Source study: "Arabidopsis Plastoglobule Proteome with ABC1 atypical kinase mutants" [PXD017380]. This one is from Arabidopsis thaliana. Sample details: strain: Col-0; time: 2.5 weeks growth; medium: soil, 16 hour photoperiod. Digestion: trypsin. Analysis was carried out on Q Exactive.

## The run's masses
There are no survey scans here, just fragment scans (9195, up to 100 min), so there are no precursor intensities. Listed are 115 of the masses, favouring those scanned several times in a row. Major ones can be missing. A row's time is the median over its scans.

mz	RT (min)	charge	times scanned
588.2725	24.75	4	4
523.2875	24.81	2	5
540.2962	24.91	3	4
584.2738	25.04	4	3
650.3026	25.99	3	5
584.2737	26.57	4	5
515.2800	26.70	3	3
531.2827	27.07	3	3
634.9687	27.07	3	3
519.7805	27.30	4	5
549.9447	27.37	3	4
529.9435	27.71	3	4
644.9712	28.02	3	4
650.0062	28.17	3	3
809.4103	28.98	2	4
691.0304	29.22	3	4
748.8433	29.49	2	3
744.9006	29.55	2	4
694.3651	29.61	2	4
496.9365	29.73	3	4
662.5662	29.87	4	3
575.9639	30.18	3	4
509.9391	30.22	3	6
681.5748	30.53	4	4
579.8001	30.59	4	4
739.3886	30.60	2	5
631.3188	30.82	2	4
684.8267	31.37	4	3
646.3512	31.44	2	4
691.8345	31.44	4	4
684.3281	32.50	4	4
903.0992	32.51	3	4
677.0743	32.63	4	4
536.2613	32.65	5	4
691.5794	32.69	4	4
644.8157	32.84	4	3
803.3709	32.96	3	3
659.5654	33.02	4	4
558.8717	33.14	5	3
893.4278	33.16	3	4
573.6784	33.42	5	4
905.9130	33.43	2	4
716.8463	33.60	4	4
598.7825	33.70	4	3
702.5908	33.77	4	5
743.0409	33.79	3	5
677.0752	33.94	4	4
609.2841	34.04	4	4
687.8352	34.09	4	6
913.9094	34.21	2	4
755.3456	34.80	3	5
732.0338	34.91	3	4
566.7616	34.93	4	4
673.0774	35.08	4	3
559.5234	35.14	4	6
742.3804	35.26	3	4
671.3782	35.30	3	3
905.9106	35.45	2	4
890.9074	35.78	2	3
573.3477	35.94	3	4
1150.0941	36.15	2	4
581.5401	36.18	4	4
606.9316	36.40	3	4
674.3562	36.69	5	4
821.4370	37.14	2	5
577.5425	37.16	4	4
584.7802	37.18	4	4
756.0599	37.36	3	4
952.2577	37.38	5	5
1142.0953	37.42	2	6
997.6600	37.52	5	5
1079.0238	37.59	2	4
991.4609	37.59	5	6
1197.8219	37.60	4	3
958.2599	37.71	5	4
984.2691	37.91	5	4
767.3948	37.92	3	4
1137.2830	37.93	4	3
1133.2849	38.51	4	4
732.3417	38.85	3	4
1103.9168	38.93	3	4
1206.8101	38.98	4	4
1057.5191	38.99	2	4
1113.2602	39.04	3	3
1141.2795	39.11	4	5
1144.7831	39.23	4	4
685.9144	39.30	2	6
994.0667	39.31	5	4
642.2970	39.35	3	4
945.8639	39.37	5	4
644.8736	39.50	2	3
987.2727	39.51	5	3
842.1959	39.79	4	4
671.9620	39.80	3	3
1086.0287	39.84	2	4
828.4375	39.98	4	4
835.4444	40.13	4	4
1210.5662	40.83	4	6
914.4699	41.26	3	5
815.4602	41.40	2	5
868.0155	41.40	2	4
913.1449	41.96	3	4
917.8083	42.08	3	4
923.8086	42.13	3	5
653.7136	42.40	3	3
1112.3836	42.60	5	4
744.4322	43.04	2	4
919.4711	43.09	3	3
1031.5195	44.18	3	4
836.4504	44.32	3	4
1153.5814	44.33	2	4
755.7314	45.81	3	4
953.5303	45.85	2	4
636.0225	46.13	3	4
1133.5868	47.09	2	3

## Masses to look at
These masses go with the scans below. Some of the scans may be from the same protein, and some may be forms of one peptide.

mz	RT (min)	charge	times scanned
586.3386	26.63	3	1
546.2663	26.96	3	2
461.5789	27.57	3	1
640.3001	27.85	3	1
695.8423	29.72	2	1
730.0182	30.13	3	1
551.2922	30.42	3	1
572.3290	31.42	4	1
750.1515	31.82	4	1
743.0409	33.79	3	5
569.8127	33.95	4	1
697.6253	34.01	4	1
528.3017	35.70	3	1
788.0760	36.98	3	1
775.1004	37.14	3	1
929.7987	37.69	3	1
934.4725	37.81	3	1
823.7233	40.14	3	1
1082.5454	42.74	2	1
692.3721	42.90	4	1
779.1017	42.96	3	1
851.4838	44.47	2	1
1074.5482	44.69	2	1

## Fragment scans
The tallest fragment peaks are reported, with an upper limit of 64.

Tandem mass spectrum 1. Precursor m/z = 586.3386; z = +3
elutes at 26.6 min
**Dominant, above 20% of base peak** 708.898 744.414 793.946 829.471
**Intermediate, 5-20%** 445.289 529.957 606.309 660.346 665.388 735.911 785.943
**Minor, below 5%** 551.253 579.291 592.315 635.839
Rank 1: VAVASSADRIKVDANLK (90%)
Assignments: y14^2+ = 744.414 | y15^2+ = 793.946 | y13^2+ = 708.898 | y16^2+ = 829.471 | y14-17^2+ = 735.911 | y12^2+ = 665.388

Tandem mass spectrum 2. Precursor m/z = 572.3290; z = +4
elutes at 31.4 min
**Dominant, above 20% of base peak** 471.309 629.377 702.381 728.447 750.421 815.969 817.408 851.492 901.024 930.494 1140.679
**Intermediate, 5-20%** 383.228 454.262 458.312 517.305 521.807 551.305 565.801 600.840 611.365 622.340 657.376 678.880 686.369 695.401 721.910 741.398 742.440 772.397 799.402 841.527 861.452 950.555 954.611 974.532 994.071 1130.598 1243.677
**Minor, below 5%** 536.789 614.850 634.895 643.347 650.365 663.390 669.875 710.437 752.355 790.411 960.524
Rank 1: TTPSVVAFNTKGELLVGTPAKR (99%)
Assignments: y6 = 629.377 | y16^2+ = 851.492 | y17^2+ = 901.024 | y7 = 728.447 | y4 = 471.309 | y11 = 1140.679 | y15^2+ = 815.969 | y8 = 841.527 | y19^2+ = 994.071 | y20^4+ = 521.807 | y14^2+ = 742.440 | y18^2+ = 950.555 | PSVV internal = 383.228 | y20^3+ = 695.401 | y9 = 954.611 | y6-18 = 611.365 | y12^2+ = 634.895 | y7-18 = 710.437

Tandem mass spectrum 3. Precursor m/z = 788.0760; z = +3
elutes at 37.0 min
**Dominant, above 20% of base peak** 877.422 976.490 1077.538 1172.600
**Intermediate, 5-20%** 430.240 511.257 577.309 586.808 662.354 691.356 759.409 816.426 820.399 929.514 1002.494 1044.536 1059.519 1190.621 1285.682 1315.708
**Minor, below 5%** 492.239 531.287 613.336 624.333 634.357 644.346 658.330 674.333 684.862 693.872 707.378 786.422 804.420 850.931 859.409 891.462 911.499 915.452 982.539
Rank 1: GLSEKFPGIDQITVGENFSPAR (99%)
Assignments: y8 = 877.422 | y10 = 1077.538 | y9 = 976.490 | b11 = 1172.600 | b10 = 1044.536 | b9 = 929.514 | y6 = 691.356 | b6 = 662.354 | y11 = 1190.621 | y7 = 820.399 | b12 = 1285.682 | y4 = 430.240 | y5 = 577.309 | b8 = 816.426 | PGIDQ internal = 511.257 | b7 = 759.409 | b11^2+ = 586.808 | y10-18 = 1059.519 | b13^2+ = 693.872 | y8-18 = 859.409 | b6-18 = 644.346 | b13-18^2+ = 684.862 | b9-18 = 911.499 | y6-17 = 674.333 | a6 = 634.357 | y16^2+ = 850.931

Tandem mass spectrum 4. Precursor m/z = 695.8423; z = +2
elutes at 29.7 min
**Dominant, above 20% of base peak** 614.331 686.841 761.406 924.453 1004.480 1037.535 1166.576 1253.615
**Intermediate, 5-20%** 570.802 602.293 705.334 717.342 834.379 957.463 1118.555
Rank 1: HSELYFGPGEVR (99%)
Assignments: y11 = 1253.615 | y10 = 1166.576 | prec-18^2+ = 686.841 | y9 = 1037.535 | y7 = 761.406 | y8 = 924.453 | y6 = 614.331 | b7 = 834.379

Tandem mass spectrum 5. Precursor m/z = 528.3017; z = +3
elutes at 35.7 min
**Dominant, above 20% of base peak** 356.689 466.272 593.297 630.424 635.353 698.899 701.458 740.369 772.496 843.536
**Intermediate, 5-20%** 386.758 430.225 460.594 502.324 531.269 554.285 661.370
Rank 1: SVKDYFAAAKEILK (99%)
Assignments: y12^2+ = 698.899 | y7 = 772.496 | y8 = 843.536 | y6 = 701.458 | b5 = 593.297 | b6 = 740.369 | y5 = 630.424 | b4 = 430.225 | y4 = 502.324

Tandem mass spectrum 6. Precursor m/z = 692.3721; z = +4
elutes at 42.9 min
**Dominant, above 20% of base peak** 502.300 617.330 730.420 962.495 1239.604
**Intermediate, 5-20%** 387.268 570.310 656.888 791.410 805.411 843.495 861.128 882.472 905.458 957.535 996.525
Rank 1: NAASLLDDKDPVKLEAENILDDLVR (90%)
Assignments: y6 = 730.420 | y5 = 617.330 | b18^2+ = 962.495 | b12 = 1239.604 | y4 = 502.300 | y3 = 387.268 | b17^2+ = 905.458 | y10-18^2+ = 570.310 | y23^3+ = 861.128 | y8 = 957.535 | y7 = 843.495 | b15^2+ = 805.411

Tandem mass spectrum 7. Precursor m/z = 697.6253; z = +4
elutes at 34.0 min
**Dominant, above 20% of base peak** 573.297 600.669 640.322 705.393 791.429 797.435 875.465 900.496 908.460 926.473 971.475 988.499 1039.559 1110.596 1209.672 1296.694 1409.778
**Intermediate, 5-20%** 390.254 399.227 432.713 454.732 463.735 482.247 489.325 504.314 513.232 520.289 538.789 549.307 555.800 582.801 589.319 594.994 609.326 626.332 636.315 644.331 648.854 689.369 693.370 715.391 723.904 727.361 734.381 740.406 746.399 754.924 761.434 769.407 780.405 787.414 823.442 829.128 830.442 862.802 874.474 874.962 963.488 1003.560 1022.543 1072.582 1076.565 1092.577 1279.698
Rank 1: NSTIDLTKDPGHVLSVAIEGNHVGSVK (99%)
Assignments: b9 = 988.499 | y9 = 926.473 | y18^3+ = 600.669 | y13 = 1296.694 | y11 = 1110.596 | y10 = 1039.559 | y8 = 797.435 | y14 = 1409.778 | y18^2+ = 900.496 | y14^2+ = 705.393 | y23^3+ = 791.429 | b9-17 = 971.475 | y12 = 1209.672 | b17^2+ M+1 = 875.465 | b12^2+ = 640.322 | y9-18 = 908.460 | y11^2+ = 555.800 | y16^3+ = 549.307 | b16-18^2+ = 830.442 | y13^2+ = 648.854 | y21^3+ = 715.391 | b17^2+ = 874.962 | y25^3+ = 862.802 | y24^3+ = 829.128 | y21^2+ = 1072.582 | y10^2+ = 520.289 | y8-17 = 780.405 | y15^2+ = 754.924 | y7 = 740.406 | y11-18 = 1092.577 | y10-17 = 1022.543 | y9^2+ = 463.735 | b14^2+ = 746.399 | y9-18^2+ = 454.732 | b7-18 = 727.361 | prec-17^4+ = 693.370 | b6 = 644.331 | b5-18 = 513.232

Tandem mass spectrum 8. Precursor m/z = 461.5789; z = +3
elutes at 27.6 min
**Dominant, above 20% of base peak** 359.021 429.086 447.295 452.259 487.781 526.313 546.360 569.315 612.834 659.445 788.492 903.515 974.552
Rank 1: ASSYADELVKTAK (99%)
Assignments: y9 = 974.552 | y9^2+ = 487.781 | y8 = 903.515 | y10^2+ = 569.315 | y11^2+ = 612.834 | y4 = 447.295 | y5 = 546.360 | y7 = 788.492 | y6 = 659.445 | y8^2+ = 452.259

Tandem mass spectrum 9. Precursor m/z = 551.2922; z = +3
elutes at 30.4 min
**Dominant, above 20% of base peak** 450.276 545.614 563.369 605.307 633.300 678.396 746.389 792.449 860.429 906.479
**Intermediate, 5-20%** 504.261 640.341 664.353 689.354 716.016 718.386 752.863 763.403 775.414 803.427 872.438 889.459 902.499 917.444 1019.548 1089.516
Rank 1: ARFEELNNDLFRK (99%)
Assignments: b5 = 633.300 | b6 = 746.389 | b7 = 860.429 | y6 = 792.449 | y3 = 450.276 | y4 = 563.369 | y5 = 678.396 | y7 = 906.479 | prec-17^3+ = 545.614 | a5 = 605.307 | b4 = 504.261 | y7-17 = 889.459 | y6-17 = 775.414 | b9 = 1089.516 | y8 = 1019.548 | a6 = 718.386

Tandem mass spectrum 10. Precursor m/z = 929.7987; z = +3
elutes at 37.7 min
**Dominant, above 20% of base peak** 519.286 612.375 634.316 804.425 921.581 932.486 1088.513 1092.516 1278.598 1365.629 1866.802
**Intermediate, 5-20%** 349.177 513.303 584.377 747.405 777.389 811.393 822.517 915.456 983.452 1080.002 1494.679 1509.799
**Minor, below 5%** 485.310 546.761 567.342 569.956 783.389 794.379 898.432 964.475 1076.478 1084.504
Rank 1: VDKGLVPLVGSNNESWC[Carbamidomethyl]QGLDGLSSR (99%)
Assignments: y10 = 1092.516 | y12 = 1365.629 | y8 = 804.425 | y11 = 1278.598 | b6 = 612.375 | y20^2+ = 1088.513 | y17 = 1866.802 | y5 = 519.286 | y9 = 932.486 | y6 = 634.316 | b9 = 921.581 | b15 = 1509.799 | y13 = 1494.679 | b5 = 513.303 | y9-17 = 915.456 | y7 = 747.405 | y20-17^2+ = 1080.002 | b8 = 822.517 | y18^2+ = 983.452 | a6 = 584.377 | y10^2+ = 546.761 | a5 = 485.310

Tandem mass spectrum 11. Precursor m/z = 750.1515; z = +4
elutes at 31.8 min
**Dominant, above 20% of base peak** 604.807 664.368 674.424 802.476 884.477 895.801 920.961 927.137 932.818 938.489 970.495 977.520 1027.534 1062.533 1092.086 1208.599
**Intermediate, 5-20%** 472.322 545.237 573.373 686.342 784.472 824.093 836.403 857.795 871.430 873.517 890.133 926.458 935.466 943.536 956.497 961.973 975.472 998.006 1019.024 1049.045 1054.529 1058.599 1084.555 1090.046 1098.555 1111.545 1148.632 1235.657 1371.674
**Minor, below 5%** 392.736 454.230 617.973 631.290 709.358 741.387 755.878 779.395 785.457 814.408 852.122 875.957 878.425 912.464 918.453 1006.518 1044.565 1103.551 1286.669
Rank 1: ALQNTC[Propionamide]LKTWGGRPENVNAAQTTLLAR (70%)
Assignments: y25^3+ = 938.489 | y7 = 802.476 | y24^3+ = 895.801 | y6 = 674.424 | y17^2+ = 884.477 | y20^2+ = 1092.086 | y18^2+ = 977.520 | b17^2+ = 970.495 | b16^2+ = 920.961 | y8 = 873.517 | y5 = 573.373 | b20^2+ = 1098.555 | y22^2+ = 1235.657 | y21^2+ = 1148.632 | y23^3+ = 857.795 | b19-17^2+ = 1054.529 | y4 = 472.322 | y7-18 = 784.472 | y10 = 1058.599 | b17-17^2+ = 961.973 | b20-17^2+ = 1090.046 | y7-18^2+ = 392.736 | y7-17 = 785.457 | y17-17^2+ = 875.957

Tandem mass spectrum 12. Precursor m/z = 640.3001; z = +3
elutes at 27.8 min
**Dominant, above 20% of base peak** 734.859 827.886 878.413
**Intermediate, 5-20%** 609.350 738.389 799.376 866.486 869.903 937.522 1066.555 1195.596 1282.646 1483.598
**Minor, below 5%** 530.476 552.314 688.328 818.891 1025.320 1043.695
Rank 1: YTGEGESEEAK[Label:13C(6)]EGM[Oxidation]FVK[Label:13C(6)] (99%)
Assignments: y15^2+ = 827.886 | y16^2+ = 878.413 | y13^2+ = 734.859 | y9 = 1066.555 | y7 = 866.486 | y8 = 937.522 | y14^2+ = 799.376 | y11 = 1282.646 | y16-17^2+ = 869.903 | y10 = 1195.596 | y15-18^2+ = 818.891

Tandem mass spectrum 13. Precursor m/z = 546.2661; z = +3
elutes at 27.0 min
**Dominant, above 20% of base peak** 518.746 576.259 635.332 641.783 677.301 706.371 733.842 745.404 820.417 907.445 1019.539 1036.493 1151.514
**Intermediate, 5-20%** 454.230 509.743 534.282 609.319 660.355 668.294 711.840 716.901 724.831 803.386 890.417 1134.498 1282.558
Rank 1: GILAMDESNATC[Carbamidomethyl]GK[Methyl]R (80%) or GILAMDESNATC[Carbamidomethyl]GKR[Methyl] (5%)
Same sequence; the site is what is uncertain.
Assignments (first sequence): y12^2+ = 677.301 | y11^2+ = 641.783 | y10 = 1151.514 | y8 = 907.445 | y10^2+ = 576.259 | y13^2+ = 733.842 | y7 = 820.417 | y5 = 635.332 | y9 = 1036.493 | y9^2+ = 518.746 | y6 = 706.371 | y4 = 534.282 | y8^2+ = 454.230 | y11 = 1282.558 | y9-18^2+ = 509.743 | y10-17 = 1134.498 | y8-17 = 890.417 | y12-18^2+ = 668.294 | y7-17 = 803.386 | y13-18^2+ = 724.831

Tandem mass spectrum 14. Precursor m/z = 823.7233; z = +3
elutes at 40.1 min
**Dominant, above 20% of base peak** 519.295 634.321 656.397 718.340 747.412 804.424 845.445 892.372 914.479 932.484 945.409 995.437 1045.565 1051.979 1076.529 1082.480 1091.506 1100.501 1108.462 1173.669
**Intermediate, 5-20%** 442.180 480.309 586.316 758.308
Rank 1: GLVPLVGSNNESWC[Carbamidomethyl]QGLDGLSSR with an aluminium ion in place of three protons (+23.958 Da) (unlocalised) (40%)
Assignments: y20-18^2+ = 1091.506 | y9 = 932.484 | y8 = 804.424 | y5 = 519.295 | y20^2+ = 1100.501 | y6 = 634.321 | y9-18 = 914.479 | y19^2+ = 1051.979 | y7 = 747.412 | y18^2+ = 995.437 | b5 = 480.309

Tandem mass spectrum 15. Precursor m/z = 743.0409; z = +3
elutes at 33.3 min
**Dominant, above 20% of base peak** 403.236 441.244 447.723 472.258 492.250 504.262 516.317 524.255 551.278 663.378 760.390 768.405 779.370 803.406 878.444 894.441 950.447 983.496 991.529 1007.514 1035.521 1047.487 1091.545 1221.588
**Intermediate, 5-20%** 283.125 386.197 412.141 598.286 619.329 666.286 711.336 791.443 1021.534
Rank 1: LYM[Oxidation]PTKSGLNNVDDFLQQK (35%)
Assignments: b8 = 894.441 | LNNV internal = 441.244 | b9^2+ = 504.262 | y3 = 403.236 | y4 = 516.317 | y5 = 663.378 | y6-18 = 760.390 | b9 = 1007.514 | b8^2+ = 447.723 | y14^2+ = 803.406 | y3-17 = 386.197

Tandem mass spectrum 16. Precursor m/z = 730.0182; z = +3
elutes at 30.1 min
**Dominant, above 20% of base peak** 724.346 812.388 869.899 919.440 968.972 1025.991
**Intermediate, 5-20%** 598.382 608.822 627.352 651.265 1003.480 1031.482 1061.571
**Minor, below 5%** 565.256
Rank 1: HNVVDEYDEQSEVAERLR (90%)
Assignments: y17^2+ = 1025.991 | y16^2+ = 968.972 | y15^2+ = 919.440 | y13^2+ = 812.388 | y14^2+ = 869.899 | prec-17^3+ = 724.346 | y10^2+ = 608.822

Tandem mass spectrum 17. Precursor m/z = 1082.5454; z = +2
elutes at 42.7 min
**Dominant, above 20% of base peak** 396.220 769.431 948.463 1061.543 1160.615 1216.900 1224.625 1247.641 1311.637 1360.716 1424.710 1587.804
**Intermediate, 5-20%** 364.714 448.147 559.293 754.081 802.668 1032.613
Rank 1: SVGGLYYLSYLDNNM[Oxidation]LLGR (90%)
Assignments: y11 = 1311.637 | y13 = 1587.804 | y12 = 1424.710 | y11-64 = 1247.641 | y10 = 1224.625 | y9 = 1061.543 | y8 = 948.463 | y10-64 = 1160.615 | y7-64 = 769.431 | b5-18 = 396.220 | b6-18 = 559.293

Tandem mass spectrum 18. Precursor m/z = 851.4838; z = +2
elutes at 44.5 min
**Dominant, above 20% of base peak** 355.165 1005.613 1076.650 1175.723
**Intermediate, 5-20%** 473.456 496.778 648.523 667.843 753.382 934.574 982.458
Rank 1: ATPEQVAAYTLK[Formyl]LLR (25%) or ATPEQVAAYT[Formyl]LKLLR (10%)
Same sequence; the site is what is uncertain.
Assignments (first sequence): y9 = 1076.650 | y10 = 1175.723 | y8 = 1005.613 | y7 = 934.574

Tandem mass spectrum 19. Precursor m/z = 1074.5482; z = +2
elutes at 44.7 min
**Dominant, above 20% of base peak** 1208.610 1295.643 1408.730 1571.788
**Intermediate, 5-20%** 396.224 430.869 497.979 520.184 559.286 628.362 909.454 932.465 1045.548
Relative to scan 17, the neutral mass is about 15.99 Da lighter. Moved by the same mass: scan 17's y8 to 932.465, y9 to 1045.548, y10 to 1208.610, y11 to 1295.643, y12 to 1408.730.
Rank 1: SVGGLYYLSYLDNNMLLGR (90%)
Assignments: y13 = 1571.788 | y11 = 1295.643 | y12 = 1408.730 | y10 = 1208.610 | y9 = 1045.548 | y8 = 932.465 | b5-18 = 396.224 | b6-18 = 559.286

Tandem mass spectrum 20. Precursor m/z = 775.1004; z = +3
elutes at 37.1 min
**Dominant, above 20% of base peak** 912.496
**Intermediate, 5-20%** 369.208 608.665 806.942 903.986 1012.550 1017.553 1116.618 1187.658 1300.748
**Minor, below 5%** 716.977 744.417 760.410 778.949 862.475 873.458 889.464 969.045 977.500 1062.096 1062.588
Rank 1: TVVSIPNGPSALAVKEAAW[Oxidation]GLAR (65%)
Assignments: y18^2+ = 912.496 | y18-17^2+ = 903.986 | y11 = 1187.658 | y16^2+ = 806.942 | y9 = 1017.553 | b4-18 = 369.208 | y12 = 1300.748 | y10 = 1116.618 | y20^2+ = 1012.550 | y19^2+ = 969.045 | y7 = 760.410 | y21^2+ = 1062.096 | y8 = 889.464

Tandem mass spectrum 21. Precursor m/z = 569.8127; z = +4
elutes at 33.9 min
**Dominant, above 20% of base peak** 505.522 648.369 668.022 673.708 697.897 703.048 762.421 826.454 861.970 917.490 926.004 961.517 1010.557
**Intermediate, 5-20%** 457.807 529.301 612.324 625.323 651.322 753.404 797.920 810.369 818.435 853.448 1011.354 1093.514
Rank 1: VASPAQAQEVHDELRKWLAK (90%)
Assignments: y14^2+ = 861.970 | y17^3+ = 673.708 | y16^2+ = 961.517 | y15^2+ = 926.004 | y15-17^2+ = 917.490 | y12^2+ = 762.421 | y13^2+ = 826.454 | y10^2+ = 648.369 | y11^2+ = 697.897 | y14-17^2+ = 853.448 | y12-18^2+ = 753.404 | b7 = 625.323 | y7^2+ = 457.807

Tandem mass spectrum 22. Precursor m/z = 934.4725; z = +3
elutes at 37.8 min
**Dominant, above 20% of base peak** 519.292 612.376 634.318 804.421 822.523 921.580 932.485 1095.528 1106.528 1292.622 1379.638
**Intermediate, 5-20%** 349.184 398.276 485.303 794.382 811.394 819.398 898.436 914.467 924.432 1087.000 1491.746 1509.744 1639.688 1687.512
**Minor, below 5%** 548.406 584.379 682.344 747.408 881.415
Rank 1: VDKGLVPLVGSNNESWC[Propionamide]QGLDGLSSR (40%)
Assignments: y10 = 1106.528 | y8 = 804.421 | y12 = 1379.638 | y9 = 932.485 | y11 = 1292.622 | b6 = 612.376 | y20^2+ = 1095.528 | y5 = 519.292 | y6 = 634.318 | b8 = 822.523 | b9 = 921.580 | y9-18 = 914.467 | y20-17^2+ = 1087.000 | y3 = 349.184 | KGLV internal = 398.276 | a6 = 584.379 | y7 = 747.408

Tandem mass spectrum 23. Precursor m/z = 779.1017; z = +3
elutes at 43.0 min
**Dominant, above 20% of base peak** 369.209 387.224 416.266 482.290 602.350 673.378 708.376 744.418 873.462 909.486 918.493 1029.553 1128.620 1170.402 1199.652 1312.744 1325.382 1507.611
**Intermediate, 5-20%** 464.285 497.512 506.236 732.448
Rank 1: TVVSIPNGPSALAVK[Formyl]EAAWGLAR (90%)
Assignments: y11 = 1199.652 | y9 = 1029.553 | y8 = 873.462 | y18^2+ = 918.493 | y5 = 602.350 | y10 = 1128.620 | y7 = 744.418 | b4-18 = 369.209 | y18-18^2+ = 909.486 | y6 = 673.378 | y12 = 1312.744 | y4 = 416.266 | b4 = 387.224

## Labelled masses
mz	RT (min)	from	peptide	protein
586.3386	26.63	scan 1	VAVASSADRIKVDANLK	SOQ1
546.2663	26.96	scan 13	GILAMDESNATC[Carbamidomethyl]GK[Methyl]R (site uncertain)	FBA2
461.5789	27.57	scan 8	ASSYADELVKTAK	FBA2
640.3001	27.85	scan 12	YTGEGESEEAK[Label:13C(6)]EGM[Oxidation]FVK[Label:13C(6)]	FBA2 (or a close relative)
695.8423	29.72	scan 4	HSELYFGPGEVR	Phosphoglycerate mutase family protein (A0A178UQ29)
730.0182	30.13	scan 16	HNVVDEYDEQSEVAERLR	At1g07700
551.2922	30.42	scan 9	ARFEELNNDLFRK	BIP1 (or a close relative)
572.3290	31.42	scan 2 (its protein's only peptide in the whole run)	TTPSVVAFNTKGELLVGTPAKR	HSP70-10 (rests on one peptide)
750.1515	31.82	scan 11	ALQNTC[Propionamide]LKTWGGRPENVNAAQTTLLAR (uncertain)	FBA2, if the peptide is right
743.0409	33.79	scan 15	LYM[Oxidation]PTKSGLNNVDDFLQQK (only a guess)	-
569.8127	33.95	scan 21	VASPAQAQEVHDELRKWLAK	CTIMC
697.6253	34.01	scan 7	NSTIDLTKDPGHVLSVAIEGNHVGSVK	FAP1
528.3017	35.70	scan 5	SVKDYFAAAKEILK	PES1
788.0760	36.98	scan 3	GLSEKFPGIDQITVGENFSPAR	UP3
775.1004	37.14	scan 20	TVVSIPNGPSALAVKEAAW[Oxidation]GLAR (uncertain)	FBA2 (or a close relative), if the peptide is right
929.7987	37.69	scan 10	VDKGLVPLVGSNNESWC[Carbamidomethyl]QGLDGLSSR	FBA2
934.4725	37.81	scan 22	VDKGLVPLVGSNNESWC[Propionamide]QGLDGLSSR (only a guess)	FBA2, if the peptide is right
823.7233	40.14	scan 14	GLVPLVGSNNESWC[Carbamidomethyl]QGLDGLSSR and an aluminium ion in place of three protons (+23.958 Da), position not fixed by the fragments (only a guess)	FBA2, if the peptide is right
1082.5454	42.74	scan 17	SVGGLYYLSYLDNNM[Oxidation]LLGR	PAP10
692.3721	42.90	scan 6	NAASLLDDKDPVKLEAENILDDLVR	Plasma membrane fusion protein (F4K329)
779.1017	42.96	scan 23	TVVSIPNGPSALAVK[Formyl]EAAWGLAR	FBA2 (or a close relative)
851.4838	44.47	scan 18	ATPEQVAAYTLK[Formyl]LLR (only a guess)	FBA2, if the peptide is right
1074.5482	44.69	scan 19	SVGGLYYLSYLDNNMLLGR	PAP10

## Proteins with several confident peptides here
- Scans 8, 10, 12, 13 and 23: 5 peptides of Fructose-bisphosphate aldolase 2, chloroplastic (FBA2, Q944G9). These scans cover residues 48-60, 68-82, 147-172, 188-210 and 378-394 of its 398 residues. 2 of the peptides could also come from a close relative. Scans 11, 14, 18, 20 and 22 may belong here too.